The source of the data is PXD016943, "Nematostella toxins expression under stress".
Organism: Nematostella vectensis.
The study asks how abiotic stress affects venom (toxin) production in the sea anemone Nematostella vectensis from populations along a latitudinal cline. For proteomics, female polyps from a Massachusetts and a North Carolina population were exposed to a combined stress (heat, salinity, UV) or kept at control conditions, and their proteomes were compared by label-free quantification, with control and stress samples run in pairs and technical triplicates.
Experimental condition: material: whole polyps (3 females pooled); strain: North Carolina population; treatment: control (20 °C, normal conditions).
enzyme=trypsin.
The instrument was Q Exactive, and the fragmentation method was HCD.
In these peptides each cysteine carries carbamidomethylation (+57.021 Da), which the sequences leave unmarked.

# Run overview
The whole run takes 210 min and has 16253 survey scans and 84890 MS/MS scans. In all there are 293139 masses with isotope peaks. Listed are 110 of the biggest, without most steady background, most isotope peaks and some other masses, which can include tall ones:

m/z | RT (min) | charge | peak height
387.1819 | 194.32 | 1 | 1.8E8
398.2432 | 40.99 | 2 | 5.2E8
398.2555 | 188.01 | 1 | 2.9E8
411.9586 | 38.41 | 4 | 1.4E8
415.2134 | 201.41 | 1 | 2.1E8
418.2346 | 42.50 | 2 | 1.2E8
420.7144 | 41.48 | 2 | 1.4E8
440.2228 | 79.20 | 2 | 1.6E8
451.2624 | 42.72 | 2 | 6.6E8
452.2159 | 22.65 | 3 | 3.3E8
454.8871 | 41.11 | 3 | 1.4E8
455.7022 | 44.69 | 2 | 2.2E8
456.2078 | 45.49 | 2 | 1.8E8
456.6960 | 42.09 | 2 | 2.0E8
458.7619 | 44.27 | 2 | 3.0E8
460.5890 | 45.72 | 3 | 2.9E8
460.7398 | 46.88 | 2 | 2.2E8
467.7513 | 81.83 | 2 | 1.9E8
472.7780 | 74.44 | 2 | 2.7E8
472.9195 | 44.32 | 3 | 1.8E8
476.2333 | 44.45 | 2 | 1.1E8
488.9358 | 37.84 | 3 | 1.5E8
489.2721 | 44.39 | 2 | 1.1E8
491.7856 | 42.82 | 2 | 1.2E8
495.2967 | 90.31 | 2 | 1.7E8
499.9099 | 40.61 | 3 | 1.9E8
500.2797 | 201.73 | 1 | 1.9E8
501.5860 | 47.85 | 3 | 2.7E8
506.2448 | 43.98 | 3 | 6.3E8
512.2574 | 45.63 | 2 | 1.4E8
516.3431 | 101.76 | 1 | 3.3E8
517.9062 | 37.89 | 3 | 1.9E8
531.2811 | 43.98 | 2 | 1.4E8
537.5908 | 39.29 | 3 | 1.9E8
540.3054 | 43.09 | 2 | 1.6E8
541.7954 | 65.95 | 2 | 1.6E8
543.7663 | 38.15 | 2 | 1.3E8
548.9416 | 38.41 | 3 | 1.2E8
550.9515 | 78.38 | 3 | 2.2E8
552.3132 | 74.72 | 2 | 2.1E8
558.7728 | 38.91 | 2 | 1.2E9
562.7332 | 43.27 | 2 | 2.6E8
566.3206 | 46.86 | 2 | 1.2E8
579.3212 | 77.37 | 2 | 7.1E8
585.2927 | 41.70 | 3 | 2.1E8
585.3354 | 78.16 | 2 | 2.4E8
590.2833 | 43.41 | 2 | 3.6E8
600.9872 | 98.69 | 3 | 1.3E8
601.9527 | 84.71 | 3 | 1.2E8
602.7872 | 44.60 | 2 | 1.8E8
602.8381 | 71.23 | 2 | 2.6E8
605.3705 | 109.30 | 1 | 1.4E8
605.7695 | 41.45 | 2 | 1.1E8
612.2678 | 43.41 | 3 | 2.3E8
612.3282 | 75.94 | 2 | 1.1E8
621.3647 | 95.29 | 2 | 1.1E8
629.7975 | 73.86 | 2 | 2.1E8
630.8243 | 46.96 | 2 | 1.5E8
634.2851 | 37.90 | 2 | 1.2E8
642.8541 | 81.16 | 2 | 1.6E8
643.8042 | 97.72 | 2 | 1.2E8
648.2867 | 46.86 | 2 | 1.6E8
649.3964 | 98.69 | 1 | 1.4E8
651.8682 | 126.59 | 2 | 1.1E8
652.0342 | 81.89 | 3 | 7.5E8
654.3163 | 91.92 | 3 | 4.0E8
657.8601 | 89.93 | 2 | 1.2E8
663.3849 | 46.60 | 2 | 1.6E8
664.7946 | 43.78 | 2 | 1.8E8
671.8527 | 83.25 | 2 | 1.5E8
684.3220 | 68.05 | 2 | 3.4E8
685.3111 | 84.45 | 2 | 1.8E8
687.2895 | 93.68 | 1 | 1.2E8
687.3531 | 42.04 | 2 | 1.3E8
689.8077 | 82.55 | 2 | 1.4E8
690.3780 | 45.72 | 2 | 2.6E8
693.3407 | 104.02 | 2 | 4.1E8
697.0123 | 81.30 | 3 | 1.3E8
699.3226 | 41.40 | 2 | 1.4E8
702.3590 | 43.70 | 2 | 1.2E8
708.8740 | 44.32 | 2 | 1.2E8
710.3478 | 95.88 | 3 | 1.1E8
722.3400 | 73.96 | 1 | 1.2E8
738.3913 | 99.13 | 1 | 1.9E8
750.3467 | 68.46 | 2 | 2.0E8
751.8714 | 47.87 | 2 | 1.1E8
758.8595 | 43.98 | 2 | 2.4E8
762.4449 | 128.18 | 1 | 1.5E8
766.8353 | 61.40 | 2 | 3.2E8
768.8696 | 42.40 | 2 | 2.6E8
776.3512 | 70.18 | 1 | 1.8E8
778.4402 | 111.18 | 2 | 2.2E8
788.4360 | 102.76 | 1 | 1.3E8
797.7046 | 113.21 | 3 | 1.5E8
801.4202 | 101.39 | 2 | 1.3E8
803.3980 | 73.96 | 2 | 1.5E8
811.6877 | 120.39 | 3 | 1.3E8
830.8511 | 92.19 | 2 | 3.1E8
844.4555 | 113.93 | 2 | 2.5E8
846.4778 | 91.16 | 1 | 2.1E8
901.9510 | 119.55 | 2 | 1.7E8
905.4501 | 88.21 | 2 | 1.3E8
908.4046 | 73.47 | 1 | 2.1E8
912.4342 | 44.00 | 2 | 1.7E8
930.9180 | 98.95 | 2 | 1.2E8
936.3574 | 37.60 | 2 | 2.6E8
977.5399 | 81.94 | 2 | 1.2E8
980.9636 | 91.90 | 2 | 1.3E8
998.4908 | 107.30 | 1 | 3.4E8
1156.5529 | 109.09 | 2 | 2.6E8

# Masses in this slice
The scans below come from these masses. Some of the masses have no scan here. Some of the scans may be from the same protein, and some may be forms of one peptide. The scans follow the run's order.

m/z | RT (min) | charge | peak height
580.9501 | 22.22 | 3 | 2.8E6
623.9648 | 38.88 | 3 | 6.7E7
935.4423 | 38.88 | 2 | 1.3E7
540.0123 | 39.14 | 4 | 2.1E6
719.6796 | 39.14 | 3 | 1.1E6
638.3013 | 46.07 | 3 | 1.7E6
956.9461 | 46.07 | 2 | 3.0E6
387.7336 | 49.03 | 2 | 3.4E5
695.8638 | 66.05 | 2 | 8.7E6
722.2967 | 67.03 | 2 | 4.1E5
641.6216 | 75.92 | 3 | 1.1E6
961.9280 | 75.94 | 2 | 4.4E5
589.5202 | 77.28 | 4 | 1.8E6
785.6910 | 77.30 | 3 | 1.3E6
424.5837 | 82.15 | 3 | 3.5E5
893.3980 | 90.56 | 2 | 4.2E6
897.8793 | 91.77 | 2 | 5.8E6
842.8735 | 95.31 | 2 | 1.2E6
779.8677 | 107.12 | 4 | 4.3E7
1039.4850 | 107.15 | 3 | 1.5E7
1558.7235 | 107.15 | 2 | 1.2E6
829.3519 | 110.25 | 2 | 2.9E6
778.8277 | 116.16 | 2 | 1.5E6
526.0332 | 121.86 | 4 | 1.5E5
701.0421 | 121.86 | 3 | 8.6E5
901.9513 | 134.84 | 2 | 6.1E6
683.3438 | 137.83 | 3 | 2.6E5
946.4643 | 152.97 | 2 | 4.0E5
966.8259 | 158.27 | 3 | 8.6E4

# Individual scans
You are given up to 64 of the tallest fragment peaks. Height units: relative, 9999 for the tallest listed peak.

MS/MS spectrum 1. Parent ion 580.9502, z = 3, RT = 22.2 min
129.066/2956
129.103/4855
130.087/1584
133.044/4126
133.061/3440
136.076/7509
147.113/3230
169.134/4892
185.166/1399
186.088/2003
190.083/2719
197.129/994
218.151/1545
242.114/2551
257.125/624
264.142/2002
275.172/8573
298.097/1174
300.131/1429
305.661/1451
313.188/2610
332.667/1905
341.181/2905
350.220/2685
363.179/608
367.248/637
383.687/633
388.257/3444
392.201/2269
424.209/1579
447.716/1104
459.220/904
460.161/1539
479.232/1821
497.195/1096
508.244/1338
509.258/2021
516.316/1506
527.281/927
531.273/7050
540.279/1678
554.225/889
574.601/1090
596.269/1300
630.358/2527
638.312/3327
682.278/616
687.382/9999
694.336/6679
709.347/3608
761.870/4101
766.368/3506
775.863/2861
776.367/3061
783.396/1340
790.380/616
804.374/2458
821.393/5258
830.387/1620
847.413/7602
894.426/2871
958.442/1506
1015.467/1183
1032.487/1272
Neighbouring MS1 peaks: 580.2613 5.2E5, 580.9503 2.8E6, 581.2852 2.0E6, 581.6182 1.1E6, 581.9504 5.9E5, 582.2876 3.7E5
Fragment matches: AG internal 129.066, y1-H2O 129.103, y1-NH3 130.087, imm C(cam) 133.044, y1 147.113, a2 185.166, GQ internal 186.088, y2 218.151, QAG internal 257.125, y3 275.172, HC internal 298.097, GNQ internal 300.131, b3 350.220, b7++ 383.687, y4 388.257, y8++ 424.209, b8++ 447.716, QCGN internal 460.161, HCQA internal 497.195, y5 516.316, y6 630.358, b5 638.312, y7 687.382, b6 709.347, b7 766.368, y8-NH3 830.387, y8 847.413, b8 894.426, y9-NH3 958.442, y10-NH3 1015.467, y10 1032.487
Peptide matches: {"IVHCQAGQCGNQIGAK": 0.99}
Protein: Tubulin beta chain (NEMVEDRAFT_v1g167737, A7S8I3)

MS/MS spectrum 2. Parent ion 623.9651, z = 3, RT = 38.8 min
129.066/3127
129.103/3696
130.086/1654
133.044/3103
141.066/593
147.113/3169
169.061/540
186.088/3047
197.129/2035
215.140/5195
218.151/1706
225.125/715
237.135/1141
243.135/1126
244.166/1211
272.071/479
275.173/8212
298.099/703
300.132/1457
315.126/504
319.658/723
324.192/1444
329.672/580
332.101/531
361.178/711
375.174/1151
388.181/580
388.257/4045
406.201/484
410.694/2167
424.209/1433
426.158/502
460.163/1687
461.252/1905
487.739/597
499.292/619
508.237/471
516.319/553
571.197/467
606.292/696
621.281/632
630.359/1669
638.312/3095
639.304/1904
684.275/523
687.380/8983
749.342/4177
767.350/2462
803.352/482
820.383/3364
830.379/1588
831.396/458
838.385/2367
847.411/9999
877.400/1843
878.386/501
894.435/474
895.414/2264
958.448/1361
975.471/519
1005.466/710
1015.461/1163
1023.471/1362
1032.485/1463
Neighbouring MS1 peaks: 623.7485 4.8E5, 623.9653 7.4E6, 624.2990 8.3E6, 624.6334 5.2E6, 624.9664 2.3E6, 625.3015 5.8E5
Compared with scan 1, the neutral mass is about 129.04 Da heavier. Recurring here: scan 1's y3, y4, y5, y6, y7, y8, y8++ and y10. Shifted by that mass: that scan's b5 to 767.350 (b6 here), b6 to 838.385 (b7 here), b7 to 895.414 (b8 here), b8 to 1023.471 (b9 here).
Fragment matches: AG internal 129.066, y1-H2O 129.103, y1-NH3 130.086, imm C(cam) 133.044, y1 147.113, GQ internal 186.088, a2 215.140, y2 218.151, b2-H2O 225.125, VH internal 237.135, b2 243.135, y3 275.173, HC internal 298.099, GNQ internal 300.132, b3-H2O 324.192, CGN internal 332.101, b6-H2O++ 375.174, y4 388.257, b7-H2O++ 410.694, y8++ 424.209, HCQ internal 426.158, QCGN internal 460.163, b4-H2O 461.252, y5-NH3 499.292, y10-NH3++ 508.237, y5 516.319, b5-H2O 621.281, y6 630.359, y7 687.380, b6-H2O 749.342, b6 767.350, b7-H2O 820.383, y8-NH3 830.379, b7 838.385, y8 847.411, b8-H2O 877.400, b8-NH3 878.386, b8 895.414, y9-NH3 958.448, y9 975.471, b9-H2O 1005.466, y10-NH3 1015.461, b9 1023.471, y10 1032.485
Peptide matches: {"EIVHCQAGQCGNQIGAK": 0.99}
Protein: Tubulin beta chain (NEMVEDRAFT_v1g167737, A7S8I3)

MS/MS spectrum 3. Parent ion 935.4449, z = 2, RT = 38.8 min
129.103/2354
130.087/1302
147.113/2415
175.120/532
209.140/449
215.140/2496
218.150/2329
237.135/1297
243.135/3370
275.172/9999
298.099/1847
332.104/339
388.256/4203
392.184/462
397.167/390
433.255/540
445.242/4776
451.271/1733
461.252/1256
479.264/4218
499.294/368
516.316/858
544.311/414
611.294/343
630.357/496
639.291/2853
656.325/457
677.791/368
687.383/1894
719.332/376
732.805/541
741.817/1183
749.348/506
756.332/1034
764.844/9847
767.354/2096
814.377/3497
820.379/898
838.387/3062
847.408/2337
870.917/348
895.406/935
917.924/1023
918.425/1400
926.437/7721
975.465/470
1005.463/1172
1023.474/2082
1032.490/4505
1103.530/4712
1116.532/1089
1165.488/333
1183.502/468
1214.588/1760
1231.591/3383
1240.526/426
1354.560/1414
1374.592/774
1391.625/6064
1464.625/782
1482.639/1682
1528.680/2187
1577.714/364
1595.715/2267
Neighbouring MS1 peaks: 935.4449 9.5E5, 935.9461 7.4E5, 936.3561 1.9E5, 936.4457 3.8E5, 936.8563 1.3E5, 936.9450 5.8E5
Same neutral mass as scan 2, at another charge and at about the same time. Shared peaks include that scan's y3, y4, y5, y6, y7, y8, y9 and y10.
Fragment matches: y1-H2O 129.103, y1-NH3 130.087, y1 147.113, VH-CO internal 209.140, a2 215.140, y2 218.150, VH internal 237.135, b2 243.135, y3 275.172, HC internal 298.099, CGN internal 332.104, y4 388.256, VHC internal 397.167, a4 451.271, b4-H2O 461.252, b4 479.264, y5-NH3 499.294, y5 516.316, y6 630.357, b5 639.291, b12++ 677.791, y7 687.383, b13-H2O++ 732.805, b13++ 741.817, b6-H2O 749.348, y14-NH3++ 756.332, y14++ 764.844, b6 767.354, y15++ 814.377, b7-H2O 820.379, b7 838.387, y8 847.408, y16++ 870.917, b8 895.406, precursor-H2O++ 926.437, y9 975.465, b9-H2O 1005.463, b9 1023.474, y10 1032.490, y11 1103.530, b10-H2O 1165.488, b10 1183.502, y12 1231.591, b11 1240.526, b12 1354.560, y13-NH3 1374.592, y13 1391.625, b13-H2O 1464.625, b13 1482.639, y14 1528.680, b14-H2O 1577.714, b14 1595.715
Peptide matches: {"EIVHCQAGQCGNQIGAK": 0.99}
Protein: Tubulin beta chain (NEMVEDRAFT_v1g167737, A7S8I3)

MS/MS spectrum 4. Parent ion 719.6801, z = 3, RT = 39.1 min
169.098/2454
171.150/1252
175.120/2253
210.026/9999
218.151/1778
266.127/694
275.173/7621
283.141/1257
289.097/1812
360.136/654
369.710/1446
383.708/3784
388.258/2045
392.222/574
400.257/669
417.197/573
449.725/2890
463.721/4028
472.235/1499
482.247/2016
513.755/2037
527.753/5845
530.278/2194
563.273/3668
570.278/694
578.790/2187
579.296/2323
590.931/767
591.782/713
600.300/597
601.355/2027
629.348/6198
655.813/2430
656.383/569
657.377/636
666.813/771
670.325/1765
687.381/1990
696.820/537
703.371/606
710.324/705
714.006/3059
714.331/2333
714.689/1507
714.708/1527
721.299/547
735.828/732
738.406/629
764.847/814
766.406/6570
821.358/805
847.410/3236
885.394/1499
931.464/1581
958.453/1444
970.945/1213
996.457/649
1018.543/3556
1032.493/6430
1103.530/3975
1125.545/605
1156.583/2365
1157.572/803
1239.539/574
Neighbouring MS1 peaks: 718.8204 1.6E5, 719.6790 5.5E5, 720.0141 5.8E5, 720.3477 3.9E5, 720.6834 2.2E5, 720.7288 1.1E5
Relative to scan 3, this peptide measures about 287.14 Da heavier. The peaks in common include that scan's y2, y3, y4, y7, y8, y10, y11 and y14++. Moved by the same mass, divided by the ion's charge: scan 3's b2 to 530.278 (b4 here), b4 to 766.406 (b6 here), b7 to 1125.545 (b9 here), b12++ to 821.358 (b14++ here), b13++ to 885.394 (b15++ here).
Fragment matches: y2 218.151, y3 275.173, CQ internal 289.097, CQA internal 360.136, b6++ 383.708, y4 388.258, b3 417.197, b7++ 463.721, b8++ 527.753, b4 530.278, b9++ 563.273, b10++ 591.782, a5 601.355, b5 629.348, b11++ 655.813, y7 687.381, precursor-NH3+++ 714.006, b12++ 735.828, y14++ 764.847, b6 766.406, b14++ 821.358, y8 847.410, b15++ 885.394, y9-NH3 958.453, y10 1032.493, y11 1103.530, b9 1125.545
Peptide matches: {"MREIVHCQAGQCGNQIGAK": 0.99}
Protein: Tubulin beta chain (NEMVEDRAFT_v1g167737, A7S8I3)

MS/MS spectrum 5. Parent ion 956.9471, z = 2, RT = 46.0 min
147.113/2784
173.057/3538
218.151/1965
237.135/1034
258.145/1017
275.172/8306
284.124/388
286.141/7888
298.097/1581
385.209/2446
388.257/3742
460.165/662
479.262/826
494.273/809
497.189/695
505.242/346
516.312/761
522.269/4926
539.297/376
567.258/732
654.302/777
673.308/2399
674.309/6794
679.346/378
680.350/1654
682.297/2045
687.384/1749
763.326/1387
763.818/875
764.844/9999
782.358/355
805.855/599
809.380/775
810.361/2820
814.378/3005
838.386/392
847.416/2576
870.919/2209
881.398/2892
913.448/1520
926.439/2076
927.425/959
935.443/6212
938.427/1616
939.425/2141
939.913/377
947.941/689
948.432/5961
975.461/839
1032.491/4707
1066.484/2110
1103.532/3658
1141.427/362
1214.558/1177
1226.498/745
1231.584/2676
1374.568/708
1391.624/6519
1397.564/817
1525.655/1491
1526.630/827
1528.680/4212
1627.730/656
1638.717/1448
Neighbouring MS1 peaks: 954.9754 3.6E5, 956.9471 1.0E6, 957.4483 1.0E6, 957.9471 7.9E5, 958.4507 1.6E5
Compared with scan 3, the neutral mass is about 43.00 Da heavier. Shared peaks include scan 3's y10, y11, y12, y13, y14, y14++, y15++ and y16++. Shifted by that mass: scan 3's b2 to 286.141, b4 to 522.269, b5 to 682.297, b6 to 810.361, b7 to 881.398.
Fragment matches: y1 147.113, b1 173.057, y2 218.151, VH internal 237.135, a2 258.145, y3 275.172, b2 286.141, HC internal 298.097, b3 385.209, y4 388.257, QCGN internal 460.165, a4 494.273, y5 516.312, b4 522.269, a5 654.302, b5 682.297, y7 687.384, b13++ 763.326, y14++ 764.844, y15-NH3++ 805.855, b6 810.361, y15++ 814.378, y8 847.416, y16++ 870.919, b7 881.398, b8 938.427, precursor-H2O++ 947.941, precursor-NH3++ 948.432, y9 975.461, y10 1032.491, b9 1066.484, y11 1103.532, y12-NH3 1214.558, b10 1226.498, y12 1231.584, y13 1391.624, b12 1397.564, y14 1528.680, y15 1627.730, b14 1638.717
Peptide matches: {"[+43.0058]-EIVHCQAGQCGNQIGAK": 0.90}
Protein: Tubulin beta chain (NEMVEDRAFT_v1g167737, A7S8I3)

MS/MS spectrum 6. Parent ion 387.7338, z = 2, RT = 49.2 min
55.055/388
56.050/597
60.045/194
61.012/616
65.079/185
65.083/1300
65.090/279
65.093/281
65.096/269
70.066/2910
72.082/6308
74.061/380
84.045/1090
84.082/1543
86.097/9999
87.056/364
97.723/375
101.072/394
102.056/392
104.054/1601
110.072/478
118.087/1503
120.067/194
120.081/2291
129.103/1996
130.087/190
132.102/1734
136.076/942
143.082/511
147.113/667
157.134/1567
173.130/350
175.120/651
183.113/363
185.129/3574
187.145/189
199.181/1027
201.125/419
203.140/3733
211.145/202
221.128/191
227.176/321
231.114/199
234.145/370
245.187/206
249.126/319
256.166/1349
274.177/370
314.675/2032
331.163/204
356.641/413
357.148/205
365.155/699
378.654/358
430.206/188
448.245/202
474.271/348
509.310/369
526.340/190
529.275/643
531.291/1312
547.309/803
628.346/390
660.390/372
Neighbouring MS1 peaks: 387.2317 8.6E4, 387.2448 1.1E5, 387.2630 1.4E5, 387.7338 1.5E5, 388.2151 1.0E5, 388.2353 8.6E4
Fragment matches: no assignments
Peptide matches: not identified

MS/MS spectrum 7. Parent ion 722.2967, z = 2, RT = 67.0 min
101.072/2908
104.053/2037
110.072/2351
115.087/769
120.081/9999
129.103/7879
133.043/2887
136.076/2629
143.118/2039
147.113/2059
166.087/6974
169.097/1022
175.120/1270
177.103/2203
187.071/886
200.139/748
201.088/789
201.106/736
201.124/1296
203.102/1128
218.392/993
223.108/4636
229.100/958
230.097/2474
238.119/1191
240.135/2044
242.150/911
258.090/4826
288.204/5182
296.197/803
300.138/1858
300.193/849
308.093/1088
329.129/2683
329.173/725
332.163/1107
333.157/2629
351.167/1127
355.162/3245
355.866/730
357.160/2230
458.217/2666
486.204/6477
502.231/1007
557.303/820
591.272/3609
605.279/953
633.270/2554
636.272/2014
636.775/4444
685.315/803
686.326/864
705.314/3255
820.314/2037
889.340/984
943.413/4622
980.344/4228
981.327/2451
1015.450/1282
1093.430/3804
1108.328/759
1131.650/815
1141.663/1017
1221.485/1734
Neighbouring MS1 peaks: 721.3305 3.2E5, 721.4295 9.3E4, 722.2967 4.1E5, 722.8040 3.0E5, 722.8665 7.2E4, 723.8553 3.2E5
Fragment matches: imm Q 101.072, imm F 120.081, imm C(cam) 133.043, y1 166.087, y2 223.108, b2-H2O 240.135, y3-H2O 333.157, y3 351.167, b7 820.314, b8 980.344, b9 1093.430, b10 1221.485
Peptide matches: {"KEAESCDCIQGF": 0.45, "KEAESCDCLQGF": 0.45}
The I/L forms fit the peaks equally well.
Protein: Tubulin beta chain (NEMVEDRAFT_v1g167737, A7S8I3)

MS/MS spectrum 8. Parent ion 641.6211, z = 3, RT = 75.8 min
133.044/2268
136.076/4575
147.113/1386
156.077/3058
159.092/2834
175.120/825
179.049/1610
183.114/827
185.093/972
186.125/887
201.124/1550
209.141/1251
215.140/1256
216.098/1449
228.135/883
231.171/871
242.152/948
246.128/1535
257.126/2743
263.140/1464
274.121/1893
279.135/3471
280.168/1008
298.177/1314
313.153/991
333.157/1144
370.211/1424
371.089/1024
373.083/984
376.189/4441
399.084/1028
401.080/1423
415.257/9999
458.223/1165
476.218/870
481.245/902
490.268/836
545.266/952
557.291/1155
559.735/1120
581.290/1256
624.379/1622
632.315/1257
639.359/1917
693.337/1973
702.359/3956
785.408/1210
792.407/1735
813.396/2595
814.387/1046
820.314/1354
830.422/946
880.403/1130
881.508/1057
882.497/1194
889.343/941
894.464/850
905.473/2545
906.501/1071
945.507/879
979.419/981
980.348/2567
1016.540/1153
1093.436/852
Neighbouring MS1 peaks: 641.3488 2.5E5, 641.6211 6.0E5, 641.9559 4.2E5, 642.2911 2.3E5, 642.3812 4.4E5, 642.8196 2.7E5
Fragment matches: imm C(cam) 133.044, y1 156.077, y2 257.126, QGF internal 333.157, y3 370.211, b4 458.223, y4-NH3 481.245, FQLT internal 490.268, b5 545.266, y6 702.359, y7-NH3 813.396, b7 820.314, y7 830.422, b8 980.348, b9 1093.436
Peptide matches: {"KEAESCDCIQGFQLTH": 0.50, "KEAESCDCLQGFQLTH": 0.50}
The I/L forms fit the peaks equally well.
Protein: Tubulin beta chain (NEMVEDRAFT_v1g167737, A7S8I3)

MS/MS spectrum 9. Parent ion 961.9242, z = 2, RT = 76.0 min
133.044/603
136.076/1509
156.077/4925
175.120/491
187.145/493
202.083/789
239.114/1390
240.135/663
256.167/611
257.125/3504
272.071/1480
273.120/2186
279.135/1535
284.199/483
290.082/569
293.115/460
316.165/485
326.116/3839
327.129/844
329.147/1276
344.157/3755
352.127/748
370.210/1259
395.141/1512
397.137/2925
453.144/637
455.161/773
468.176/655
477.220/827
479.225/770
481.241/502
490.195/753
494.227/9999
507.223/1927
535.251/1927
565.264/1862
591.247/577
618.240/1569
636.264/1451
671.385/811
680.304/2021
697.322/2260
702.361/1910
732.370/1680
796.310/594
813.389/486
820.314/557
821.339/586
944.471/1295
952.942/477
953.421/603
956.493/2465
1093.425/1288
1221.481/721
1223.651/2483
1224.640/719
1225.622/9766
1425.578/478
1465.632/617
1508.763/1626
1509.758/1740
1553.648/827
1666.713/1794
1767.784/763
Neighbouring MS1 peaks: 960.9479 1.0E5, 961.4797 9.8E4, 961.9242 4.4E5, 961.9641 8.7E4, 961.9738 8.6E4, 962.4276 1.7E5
Fragment matches: imm C(cam) 133.044, y1 156.077, y2-H2O 239.114, b2-H2O 240.135, y2 257.125, y3 370.210, y4-NH3 481.241, y6 702.361, y7-NH3 813.389, b7 820.314, precursor-NH3++ 953.421, b9 1093.425, b10 1221.481, b12 1425.578, y12 1465.632, b13 1553.648, b14 1666.713, b15 1767.784
Peptide matches: {"KEAESCDCIQGFQLTH": 0.50, "KEAESCDCLQGFQLTH": 0.50}
The I/L forms fit the peaks equally well.
Protein: Tubulin beta chain (NEMVEDRAFT_v1g167737, A7S8I3)

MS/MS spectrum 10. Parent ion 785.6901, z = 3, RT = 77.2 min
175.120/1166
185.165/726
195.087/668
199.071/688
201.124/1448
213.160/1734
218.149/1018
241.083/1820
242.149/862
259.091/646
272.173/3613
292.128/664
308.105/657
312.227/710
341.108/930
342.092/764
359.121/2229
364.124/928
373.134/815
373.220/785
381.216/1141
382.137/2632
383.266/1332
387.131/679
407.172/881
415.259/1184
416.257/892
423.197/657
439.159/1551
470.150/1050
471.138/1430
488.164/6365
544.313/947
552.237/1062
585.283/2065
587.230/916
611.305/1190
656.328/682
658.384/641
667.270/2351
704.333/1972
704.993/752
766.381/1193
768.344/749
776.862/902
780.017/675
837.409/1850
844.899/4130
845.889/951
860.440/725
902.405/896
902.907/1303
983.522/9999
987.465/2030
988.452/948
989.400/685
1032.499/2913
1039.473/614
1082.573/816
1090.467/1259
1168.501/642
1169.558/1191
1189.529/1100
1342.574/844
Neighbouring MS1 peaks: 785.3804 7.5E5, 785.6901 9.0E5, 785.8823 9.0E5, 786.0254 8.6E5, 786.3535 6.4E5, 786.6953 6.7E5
Fragment matches: y1 175.120, b3-H2O 364.124, b3 382.137, HGID internal 423.197, b4 439.159, b5 552.237, y10++ 585.283, y5 658.384, b6 667.270, y19+++ 704.333, precursor-NH3+++ 780.017, y15++ 844.899, y16++ 902.405, y16++ isotope 902.907, y18++ 987.465, y9 1032.499, b11-H2O 1168.501, y10 1169.558
Peptide matches: {"DEHGIDPTGTYHGDSDLQLER": 0.90}
Protein: Tubulin beta chain (NEMVEDRAFT_v1g167737, A7S8I3)

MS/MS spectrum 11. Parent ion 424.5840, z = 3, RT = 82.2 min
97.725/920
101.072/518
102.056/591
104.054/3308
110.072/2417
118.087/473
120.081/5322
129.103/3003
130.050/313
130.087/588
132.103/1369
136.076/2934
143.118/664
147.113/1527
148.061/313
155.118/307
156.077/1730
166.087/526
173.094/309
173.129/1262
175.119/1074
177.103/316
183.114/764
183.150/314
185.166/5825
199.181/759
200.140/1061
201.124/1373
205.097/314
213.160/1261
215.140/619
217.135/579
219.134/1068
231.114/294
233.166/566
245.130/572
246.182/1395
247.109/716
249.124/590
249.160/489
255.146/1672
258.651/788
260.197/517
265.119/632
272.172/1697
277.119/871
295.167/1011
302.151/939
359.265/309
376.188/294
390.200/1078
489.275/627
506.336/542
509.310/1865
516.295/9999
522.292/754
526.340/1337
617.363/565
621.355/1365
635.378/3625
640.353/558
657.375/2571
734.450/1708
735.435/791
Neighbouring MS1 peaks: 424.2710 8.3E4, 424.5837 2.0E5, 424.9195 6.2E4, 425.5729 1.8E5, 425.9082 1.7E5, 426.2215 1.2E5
Fragment matches: imm M 104.054, imm F 120.081, y1 175.119, y2-NH3 255.146, y4++ 258.651, y2 272.172, b5-NH3 509.310, y4 516.295, b5 526.340, b6-NH3 640.353, b6 657.375
Peptide matches: {"KLAVNMVPFPR": 0.98}
Protein: Tubulin beta chain (NEMVEDRAFT_v1g167737, A7S8I3)

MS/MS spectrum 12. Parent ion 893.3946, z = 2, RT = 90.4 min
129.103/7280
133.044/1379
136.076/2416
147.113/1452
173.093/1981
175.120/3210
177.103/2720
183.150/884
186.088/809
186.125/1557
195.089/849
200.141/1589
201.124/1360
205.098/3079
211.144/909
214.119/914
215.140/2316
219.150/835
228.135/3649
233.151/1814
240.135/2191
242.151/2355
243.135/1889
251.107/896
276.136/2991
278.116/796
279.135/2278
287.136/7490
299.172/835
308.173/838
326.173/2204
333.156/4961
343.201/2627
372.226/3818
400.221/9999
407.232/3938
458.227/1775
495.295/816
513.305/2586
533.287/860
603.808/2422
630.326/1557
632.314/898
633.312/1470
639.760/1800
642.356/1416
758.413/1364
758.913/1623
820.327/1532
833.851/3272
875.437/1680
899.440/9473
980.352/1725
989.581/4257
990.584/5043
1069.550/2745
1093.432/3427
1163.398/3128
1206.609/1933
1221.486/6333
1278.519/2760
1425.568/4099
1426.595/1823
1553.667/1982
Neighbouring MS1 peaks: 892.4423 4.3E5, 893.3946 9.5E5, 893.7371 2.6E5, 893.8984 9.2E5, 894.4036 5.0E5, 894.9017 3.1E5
Fragment matches: imm C(cam) 133.044, y2-H2O 215.140, y2 233.151, b2-H2O 240.135, IQG internal 299.172, QGF internal 333.156, y3-H2O 343.201, b4 458.227, b11++ 639.760, b7 820.327, b14++ 833.851, b8 980.352, b9 1093.432, b10 1221.486, b11 1278.519, b12 1425.568
Peptide matches: {"KEAESCDCIQGFQLT": 0.50, "KEAESCDCLQGFQLT": 0.50}
The I/L forms fit the peaks equally well.
Protein: Tubulin beta chain (NEMVEDRAFT_v1g167737, A7S8I3)

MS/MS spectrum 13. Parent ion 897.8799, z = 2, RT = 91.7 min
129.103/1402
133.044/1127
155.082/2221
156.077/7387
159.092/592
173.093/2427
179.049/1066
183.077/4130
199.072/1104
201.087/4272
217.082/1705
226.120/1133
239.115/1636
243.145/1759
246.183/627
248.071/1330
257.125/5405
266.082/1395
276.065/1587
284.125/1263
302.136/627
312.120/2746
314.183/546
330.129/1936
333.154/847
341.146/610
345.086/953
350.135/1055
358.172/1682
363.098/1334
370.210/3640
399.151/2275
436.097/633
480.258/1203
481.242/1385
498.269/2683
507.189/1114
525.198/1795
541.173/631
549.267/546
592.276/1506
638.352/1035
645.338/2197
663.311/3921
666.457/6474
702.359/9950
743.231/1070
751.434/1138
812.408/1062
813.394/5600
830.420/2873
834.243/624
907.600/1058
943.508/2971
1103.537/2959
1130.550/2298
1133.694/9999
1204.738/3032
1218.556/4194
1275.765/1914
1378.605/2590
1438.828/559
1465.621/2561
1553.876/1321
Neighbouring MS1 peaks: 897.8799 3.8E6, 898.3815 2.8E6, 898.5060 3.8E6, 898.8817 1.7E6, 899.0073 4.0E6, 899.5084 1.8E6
Fragment matches: imm C(cam) 133.044, y1 156.077, a2 173.093, b2-H2O 183.077, ES-H2O internal 199.072, b2 201.087, ES internal 217.082, y2-H2O 239.115, SC internal 248.071, y2 257.125, CD internal 276.065, a3 302.136, b3-H2O 312.120, b3 330.129, QGF internal 333.154, SCD-H2O internal 345.086, SCD internal 363.098, y3 370.210, b4-H2O 399.151, CDC internal 436.097, y4-H2O 480.258, y4-NH3 481.242, y4 498.269, y5 645.338, y6 702.359, y7-H2O 812.408, y7-NH3 813.394, y7 830.420, b7-H2O 834.243, y8 943.508, y9 1103.537, y10 1218.556, y11 1378.605, y12 1465.621
Peptide matches: {"EAESCDCIQGFQLTH": 0.50, "EAESCDCLQGFQLTH": 0.50}
The I/L forms fit the peaks equally well.
Protein: Tubulin beta chain (NEMVEDRAFT_v1g167737, A7S8I3)

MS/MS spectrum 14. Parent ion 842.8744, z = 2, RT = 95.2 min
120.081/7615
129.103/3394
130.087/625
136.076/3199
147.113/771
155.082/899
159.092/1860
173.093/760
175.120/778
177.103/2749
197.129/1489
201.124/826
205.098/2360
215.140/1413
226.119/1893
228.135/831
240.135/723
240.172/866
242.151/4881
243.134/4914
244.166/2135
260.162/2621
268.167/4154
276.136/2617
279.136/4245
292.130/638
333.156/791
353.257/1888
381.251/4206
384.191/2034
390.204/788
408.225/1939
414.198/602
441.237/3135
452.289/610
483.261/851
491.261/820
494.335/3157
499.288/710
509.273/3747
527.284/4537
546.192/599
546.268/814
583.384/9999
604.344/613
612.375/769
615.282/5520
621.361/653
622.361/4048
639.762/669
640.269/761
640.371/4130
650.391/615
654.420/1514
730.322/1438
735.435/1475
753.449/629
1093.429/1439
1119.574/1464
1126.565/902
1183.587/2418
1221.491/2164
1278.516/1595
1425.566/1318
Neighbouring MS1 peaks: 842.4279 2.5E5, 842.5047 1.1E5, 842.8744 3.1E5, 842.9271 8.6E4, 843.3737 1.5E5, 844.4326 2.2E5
Fragment matches: imm F 120.081, b2-H2O 240.135, y2-H2O 242.151, y2-NH3 243.134, y2 260.162, y3-NH3 390.204, b11++ 639.762, b11++ isotope 640.269, b9 1093.429, b10 1221.491, b11 1278.516, b12 1425.566
Peptide matches: {"KEAESCDCIQGFQL": 0.40, "KEAESCDCLQGFQL": 0.40}
The I/L forms fit the peaks equally well.
Protein: Tubulin beta chain (NEMVEDRAFT_v1g167737, A7S8I3), if the peptide is right

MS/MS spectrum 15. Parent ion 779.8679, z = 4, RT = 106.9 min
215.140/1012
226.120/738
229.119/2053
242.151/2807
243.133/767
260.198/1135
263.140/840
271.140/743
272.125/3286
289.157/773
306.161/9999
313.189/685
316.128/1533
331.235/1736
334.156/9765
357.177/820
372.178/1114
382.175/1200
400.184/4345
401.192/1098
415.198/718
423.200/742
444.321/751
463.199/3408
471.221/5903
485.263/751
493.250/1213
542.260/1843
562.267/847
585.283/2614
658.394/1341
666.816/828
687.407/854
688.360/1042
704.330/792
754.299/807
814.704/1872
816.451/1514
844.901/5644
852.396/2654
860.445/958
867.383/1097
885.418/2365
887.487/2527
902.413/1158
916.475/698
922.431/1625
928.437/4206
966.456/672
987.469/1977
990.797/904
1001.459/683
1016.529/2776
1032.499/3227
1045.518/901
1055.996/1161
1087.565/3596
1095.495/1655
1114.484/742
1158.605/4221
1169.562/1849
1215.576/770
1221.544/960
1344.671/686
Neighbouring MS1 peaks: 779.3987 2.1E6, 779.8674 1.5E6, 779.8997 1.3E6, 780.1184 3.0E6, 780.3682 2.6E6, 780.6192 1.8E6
Against scan 10, the neutral mass is about 761.39 Da heavier. The peaks in common include that scan's y5, y9, y10, y10++, y15++, y16++, y18++ and y19+++.
Fragment matches: LE-CO internal 215.140, EV internal 229.119, LQ internal 242.151, LE internal 243.133, a2 306.161, WE internal 316.128, b2 334.156, DLQ internal 357.177, WEV internal 415.198, HGID internal 423.200, b3 463.199, b4 562.267, y10++ 585.283, y5 658.394, y11++ 666.816, y19+++ 704.330, y22+++ 814.704, y15++ 844.901, y23+++ 852.396, y7 860.445, y24+++ 885.418, y16++ 902.413, y25+++ 928.437, y18++ 987.469, y9 1032.499, y19++ 1055.996, y10 1169.562, y22++ 1221.544
Peptide matches: {"FWEVISDEHGIDPTGTYHGDSDLQLER": 0.99}
Protein: Tubulin beta chain (NEMVEDRAFT_v1g167737, A7S8I3)

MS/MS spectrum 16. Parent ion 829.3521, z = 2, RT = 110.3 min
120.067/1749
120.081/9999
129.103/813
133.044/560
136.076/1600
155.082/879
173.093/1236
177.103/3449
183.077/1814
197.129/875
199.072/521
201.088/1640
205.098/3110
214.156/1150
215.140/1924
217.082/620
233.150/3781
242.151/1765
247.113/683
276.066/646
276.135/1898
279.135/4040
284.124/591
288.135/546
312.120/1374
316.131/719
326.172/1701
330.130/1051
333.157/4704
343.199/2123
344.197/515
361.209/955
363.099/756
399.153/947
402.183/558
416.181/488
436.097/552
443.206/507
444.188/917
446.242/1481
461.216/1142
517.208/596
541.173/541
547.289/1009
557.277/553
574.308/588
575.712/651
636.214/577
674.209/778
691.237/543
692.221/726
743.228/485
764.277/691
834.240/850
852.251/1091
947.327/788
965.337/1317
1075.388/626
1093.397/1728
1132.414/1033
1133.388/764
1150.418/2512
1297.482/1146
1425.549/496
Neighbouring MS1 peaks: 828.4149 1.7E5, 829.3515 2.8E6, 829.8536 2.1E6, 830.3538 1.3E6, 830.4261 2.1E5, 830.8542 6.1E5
Fragment matches: y1 120.067, imm F 120.081, imm C(cam) 133.044, a2 173.093, GF-CO internal 177.103, b2-H2O 183.077, ES-H2O internal 199.072, b2 201.088, GF internal 205.098, IQ-CO internal 214.156, y2-H2O 215.140, ES internal 217.082, y2 233.150, IQ internal 242.151, CD internal 276.066, FQ internal 276.135, b3-H2O 312.120, b3 330.130, QGF internal 333.157, y3-H2O 343.199, y3 361.209, SCD internal 363.099, b4-H2O 399.153, CIQ internal 402.183, CDC internal 436.097, IQGF internal 446.242, QGFQ internal 461.216, DCIQ internal 517.208, y5-H2O 547.289, b6-H2O 674.209, b6 692.221, b7-H2O 834.240, b7 852.251, b8-H2O 947.327, b8 965.337, b9-H2O 1075.388, b9 1093.397, b10-H2O 1132.414, b10-NH3 1133.388, b10 1150.418, b11 1297.482, b12 1425.549
Peptide matches: {"EAESCDCIQGFQLT": 0.50, "EAESCDCLQGFQLT": 0.50}
The I/L forms fit the peaks equally well.
Protein: Tubulin beta chain (NEMVEDRAFT_v1g167737, A7S8I3)

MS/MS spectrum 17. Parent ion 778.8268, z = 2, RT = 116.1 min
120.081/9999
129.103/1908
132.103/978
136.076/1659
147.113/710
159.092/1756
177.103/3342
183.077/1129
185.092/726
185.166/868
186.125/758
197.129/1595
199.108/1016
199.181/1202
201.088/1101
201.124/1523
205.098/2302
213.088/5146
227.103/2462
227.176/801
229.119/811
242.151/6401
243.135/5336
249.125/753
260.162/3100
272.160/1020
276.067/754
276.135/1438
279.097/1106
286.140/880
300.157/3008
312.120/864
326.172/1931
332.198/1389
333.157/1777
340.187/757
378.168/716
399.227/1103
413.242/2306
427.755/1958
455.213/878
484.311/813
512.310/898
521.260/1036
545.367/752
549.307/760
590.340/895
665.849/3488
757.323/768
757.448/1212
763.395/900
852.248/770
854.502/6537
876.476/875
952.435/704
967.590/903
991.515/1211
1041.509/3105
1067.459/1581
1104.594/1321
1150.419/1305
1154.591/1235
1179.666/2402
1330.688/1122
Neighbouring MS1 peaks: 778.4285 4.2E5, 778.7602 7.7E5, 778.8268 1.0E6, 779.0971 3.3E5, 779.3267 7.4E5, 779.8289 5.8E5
Fragment matches: imm F 120.081, y1 132.103, b2-H2O 183.077, b2 201.088, y2-H2O 242.151, y2-NH3 243.135, y2 260.162, b3-H2O 312.120, QGF internal 333.157, b7 852.248, b10 1150.419
Peptide matches: {"EAESCDCIQGFQL": 0.45, "EAESCDCLQGFQL": 0.45}
The I/L forms fit the peaks equally well.
Protein: Tubulin beta chain (NEMVEDRAFT_v1g167737, A7S8I3)

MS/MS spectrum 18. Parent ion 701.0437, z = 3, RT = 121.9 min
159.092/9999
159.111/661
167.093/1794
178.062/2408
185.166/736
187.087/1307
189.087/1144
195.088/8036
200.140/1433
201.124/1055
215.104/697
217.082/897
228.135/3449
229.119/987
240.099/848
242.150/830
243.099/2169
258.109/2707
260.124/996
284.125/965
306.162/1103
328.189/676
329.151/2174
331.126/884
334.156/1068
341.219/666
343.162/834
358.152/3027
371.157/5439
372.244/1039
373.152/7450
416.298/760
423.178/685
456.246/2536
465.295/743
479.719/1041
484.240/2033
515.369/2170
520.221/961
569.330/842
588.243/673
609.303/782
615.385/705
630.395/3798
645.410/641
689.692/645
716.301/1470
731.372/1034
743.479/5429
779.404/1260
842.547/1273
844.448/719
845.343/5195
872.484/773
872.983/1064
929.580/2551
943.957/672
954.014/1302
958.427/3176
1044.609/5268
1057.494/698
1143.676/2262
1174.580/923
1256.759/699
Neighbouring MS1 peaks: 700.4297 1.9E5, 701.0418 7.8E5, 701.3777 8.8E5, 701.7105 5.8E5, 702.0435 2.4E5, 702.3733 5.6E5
Fragment matches: a2 167.093, b2 195.088, y3-NH3++ 200.140, LD-CO internal 201.124, VD internal 215.104, LD internal 229.119, EGA-H2O internal 240.099, EGA internal 258.109, LVD internal 328.189, b3 358.152, y6++ 372.244, y3 416.298, b8++ 423.178, y8++ 465.295, b9++ 479.719, y4 515.369, b5 588.243, y5 630.395, b7 716.301, y6 743.479, y7 842.547, b8 845.343, y16++ 872.484, y16++ isotope 872.983, y8 929.580, y17++ 954.014, b9 958.427, y9 1044.609, b10 1057.494, y10 1143.676, y11 1256.759
Peptide matches: {"GHYTEGAELVDSVLDVVR[+14.0157]K": 0.85}
Protein: Tubulin beta chain (NEMVEDRAFT_v1g167737, A7S8I3)

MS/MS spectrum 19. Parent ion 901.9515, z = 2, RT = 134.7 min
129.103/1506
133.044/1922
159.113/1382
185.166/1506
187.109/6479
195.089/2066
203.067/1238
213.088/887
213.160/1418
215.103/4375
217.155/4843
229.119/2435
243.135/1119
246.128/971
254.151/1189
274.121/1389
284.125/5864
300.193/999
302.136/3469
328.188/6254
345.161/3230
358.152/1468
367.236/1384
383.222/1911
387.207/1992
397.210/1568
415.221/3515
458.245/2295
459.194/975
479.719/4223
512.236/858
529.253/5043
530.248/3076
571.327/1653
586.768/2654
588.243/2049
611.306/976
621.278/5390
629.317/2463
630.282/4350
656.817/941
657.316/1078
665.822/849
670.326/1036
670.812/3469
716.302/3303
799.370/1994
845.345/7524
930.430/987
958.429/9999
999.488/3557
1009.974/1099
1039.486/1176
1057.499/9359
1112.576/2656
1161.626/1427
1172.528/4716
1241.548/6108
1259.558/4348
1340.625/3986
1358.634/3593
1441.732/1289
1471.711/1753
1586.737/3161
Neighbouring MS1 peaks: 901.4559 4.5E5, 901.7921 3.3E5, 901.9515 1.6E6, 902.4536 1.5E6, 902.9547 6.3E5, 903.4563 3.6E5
Against scan 18, this peptide measures about 298.22 Da lighter. Recurring here: that scan's b2, b3, b5, b7, b8, b9, b9++ and b10. Shifted by that mass: that scan's y4 to 217.155 (y2 here).
Fragment matches: SV-CO internal 159.113, LV-CO internal 185.166, SV internal 187.109, b2 195.089, DS internal 203.067, LV internal 213.160, VD internal 215.103, y2 217.155, LD internal 229.119, EL internal 243.135, VDS-H2O internal 284.125, SVL internal 300.193, VDS internal 302.136, LVD internal 328.188, b3 358.152, LVDS internal 415.221, b9++ 479.719, b10++ 529.253, b11++ 586.768, b5 588.243, b12-H2O++ 621.278, b12++ 630.282, b13-H2O++ 670.812, b7 716.302, b8 845.345, a9 930.430, b9 958.429, b10-H2O 1039.486, b10 1057.499, b11 1172.528, b12-H2O 1241.548, b12 1259.558, b13-H2O 1340.625, b13 1358.634, b14 1471.711, b15 1586.737
Peptide matches: {"GHYTEGAELVDSVLDVV": 0.99}
Protein: Tubulin beta chain (NEMVEDRAFT_v1g167737, A7S8I3)

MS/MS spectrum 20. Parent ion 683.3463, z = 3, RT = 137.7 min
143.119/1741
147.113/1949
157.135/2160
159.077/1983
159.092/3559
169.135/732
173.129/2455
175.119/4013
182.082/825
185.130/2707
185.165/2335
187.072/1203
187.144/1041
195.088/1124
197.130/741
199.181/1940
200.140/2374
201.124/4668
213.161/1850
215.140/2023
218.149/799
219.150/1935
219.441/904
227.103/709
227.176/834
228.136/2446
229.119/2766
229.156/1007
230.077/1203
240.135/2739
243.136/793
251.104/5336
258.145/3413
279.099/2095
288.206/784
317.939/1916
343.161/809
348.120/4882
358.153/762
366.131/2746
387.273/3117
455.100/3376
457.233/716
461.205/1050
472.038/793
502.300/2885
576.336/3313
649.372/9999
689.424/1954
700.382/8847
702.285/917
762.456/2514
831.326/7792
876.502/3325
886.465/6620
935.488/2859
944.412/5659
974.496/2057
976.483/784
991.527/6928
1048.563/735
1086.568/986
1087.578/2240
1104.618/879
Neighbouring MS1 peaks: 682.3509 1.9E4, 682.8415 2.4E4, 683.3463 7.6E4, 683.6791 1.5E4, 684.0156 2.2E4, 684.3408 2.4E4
Fragment matches: EG-CO internal 159.077, y1 175.119, VL-CO internal 185.165, EG internal 187.072, b2 195.088, LI-CO internal 199.181, NI-CO internal 200.140, ID-CO internal 201.124, VL internal 213.161, LI internal 227.176, NI internal 228.136, ID internal 229.119, DN internal 230.077, y4-NH3++ 243.136, YS internal 251.104, y2 288.206, IDN internal 343.161, b3 358.153, y3 387.273, y4 502.300, y5 649.372, y12-H2O++ 700.382, b7 702.285, y6 762.456, b8 831.326, y7 876.502, b9 944.412, y8-NH3 974.496, y8 991.527, y9-NH3 1087.578, y9 1104.618
Peptide matches: {"GHYSEGAELIDNIFDVLR": 0.99}
Protein: a variant or close relative of Tubulin beta chain (NEMVEDRAFT_v1g167737, A7S8I3)

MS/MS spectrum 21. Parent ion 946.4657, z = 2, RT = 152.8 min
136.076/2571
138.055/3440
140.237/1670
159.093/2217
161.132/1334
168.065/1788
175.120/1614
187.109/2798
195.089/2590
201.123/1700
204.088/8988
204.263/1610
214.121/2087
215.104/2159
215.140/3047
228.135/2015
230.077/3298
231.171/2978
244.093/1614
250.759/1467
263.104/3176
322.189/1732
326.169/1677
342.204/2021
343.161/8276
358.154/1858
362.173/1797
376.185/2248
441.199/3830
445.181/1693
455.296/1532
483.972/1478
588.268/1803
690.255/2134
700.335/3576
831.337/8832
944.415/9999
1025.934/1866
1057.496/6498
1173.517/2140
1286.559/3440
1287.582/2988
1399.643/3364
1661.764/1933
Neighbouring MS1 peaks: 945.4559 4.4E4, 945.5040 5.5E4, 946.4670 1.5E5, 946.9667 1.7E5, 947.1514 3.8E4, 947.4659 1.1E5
Against scan 20, this peptide measures about 156.10 Da lighter. Shared peaks include scan 20's b2, b3, b8 and b9. Shifted by that mass: that scan's y3 to 231.171 (y2 here).
Fragment matches: imm Y 136.076, b2 195.089, y2 231.171, LID internal 342.204, IDN internal 343.161, b3 358.154, FDV internal 362.173, IFD internal 376.185, b4 445.181, b13++ 700.335, b8 831.337, b9 944.415, b10 1057.496, b12 1286.559, b13 1399.643, b15 1661.764
Peptide matches: {"GHYSEGAELIDNIFDVL": 0.99}
Protein: a variant or close relative of Tubulin beta chain (NEMVEDRAFT_v1g167737, A7S8I3)

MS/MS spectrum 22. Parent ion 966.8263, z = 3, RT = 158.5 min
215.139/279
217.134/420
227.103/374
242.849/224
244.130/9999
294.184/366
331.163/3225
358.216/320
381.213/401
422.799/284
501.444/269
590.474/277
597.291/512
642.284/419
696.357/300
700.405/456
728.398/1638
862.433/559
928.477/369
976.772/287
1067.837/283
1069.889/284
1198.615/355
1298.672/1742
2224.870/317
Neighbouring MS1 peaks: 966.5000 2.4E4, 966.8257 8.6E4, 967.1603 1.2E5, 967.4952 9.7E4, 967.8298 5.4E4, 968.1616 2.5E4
Fragment matches: no assignments
Peptide matches: unknown

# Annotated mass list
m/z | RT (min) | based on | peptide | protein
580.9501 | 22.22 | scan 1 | IVHCQAGQCGNQIGAK | Tubulin beta chain (A7S8I3)
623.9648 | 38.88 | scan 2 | EIVHCQAGQCGNQIGAK | Tubulin beta chain (A7S8I3)
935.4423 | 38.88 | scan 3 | EIVHCQAGQCGNQIGAK | Tubulin beta chain (A7S8I3)
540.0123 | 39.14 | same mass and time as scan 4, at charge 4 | MREIVHCQAGQCGNQIGAK | Tubulin beta chain (A7S8I3)
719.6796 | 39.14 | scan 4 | MREIVHCQAGQCGNQIGAK | Tubulin beta chain (A7S8I3)
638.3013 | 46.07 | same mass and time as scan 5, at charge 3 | [+43.0058]-EIVHCQAGQCGNQIGAK | Tubulin beta chain (A7S8I3)
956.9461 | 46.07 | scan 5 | [+43.0058]-EIVHCQAGQCGNQIGAK | Tubulin beta chain (A7S8I3)
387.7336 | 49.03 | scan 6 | unknown | -
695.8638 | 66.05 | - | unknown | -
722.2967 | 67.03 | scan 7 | KEAESCDCIQGF (I or L uncertain) | Tubulin beta chain (A7S8I3)
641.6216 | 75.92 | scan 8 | KEAESCDCIQGFQLTH (I or L uncertain) | Tubulin beta chain (A7S8I3)
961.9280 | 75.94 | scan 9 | KEAESCDCIQGFQLTH (I or L uncertain) | Tubulin beta chain (A7S8I3)
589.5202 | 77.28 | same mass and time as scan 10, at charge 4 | DEHGIDPTGTYHGDSDLQLER | Tubulin beta chain (A7S8I3)
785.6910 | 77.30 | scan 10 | DEHGIDPTGTYHGDSDLQLER | Tubulin beta chain (A7S8I3)
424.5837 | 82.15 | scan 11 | KLAVNMVPFPR | Tubulin beta chain (A7S8I3)
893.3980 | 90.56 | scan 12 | KEAESCDCIQGFQLT (I or L uncertain) | Tubulin beta chain (A7S8I3)
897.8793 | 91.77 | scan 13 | EAESCDCIQGFQLTH (I or L uncertain) | Tubulin beta chain (A7S8I3)
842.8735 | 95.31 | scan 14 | KEAESCDCIQGFQL (only a guess) | Tubulin beta chain (A7S8I3), if the peptide is right
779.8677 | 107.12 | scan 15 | FWEVISDEHGIDPTGTYHGDSDLQLER | Tubulin beta chain (A7S8I3)
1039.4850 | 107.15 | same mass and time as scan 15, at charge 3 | FWEVISDEHGIDPTGTYHGDSDLQLER | Tubulin beta chain (A7S8I3)
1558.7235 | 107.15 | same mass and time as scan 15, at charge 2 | FWEVISDEHGIDPTGTYHGDSDLQLER | Tubulin beta chain (A7S8I3)
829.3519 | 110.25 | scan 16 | EAESCDCIQGFQLT (I or L uncertain) | Tubulin beta chain (A7S8I3)
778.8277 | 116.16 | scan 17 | EAESCDCIQGFQL (I or L uncertain) | Tubulin beta chain (A7S8I3)
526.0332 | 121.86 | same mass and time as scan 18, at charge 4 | GHYTEGAELVDSVLDVVR[+14.0157]K | Tubulin beta chain (A7S8I3)
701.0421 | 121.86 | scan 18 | GHYTEGAELVDSVLDVVR[+14.0157]K | Tubulin beta chain (A7S8I3)
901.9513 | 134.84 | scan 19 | GHYTEGAELVDSVLDVV | Tubulin beta chain (A7S8I3)
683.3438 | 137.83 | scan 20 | GHYSEGAELIDNIFDVLR | a variant or close relative of Tubulin beta chain (A7S8I3)
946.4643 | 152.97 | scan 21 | GHYSEGAELIDNIFDVL | a variant or close relative of Tubulin beta chain (A7S8I3)
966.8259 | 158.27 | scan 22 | unknown | -

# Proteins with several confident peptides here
- Scans 1, 2, 3, 4, 5, 7, 8, 9, 10, 11, 12, 13, 15, 16, 17, 18, 19, 20 and 21: 16 peptides of Tubulin beta chain (NEMVEDRAFT_v1g167737, A7S8I3) or of its close relatives. Scan 14 may belong here too.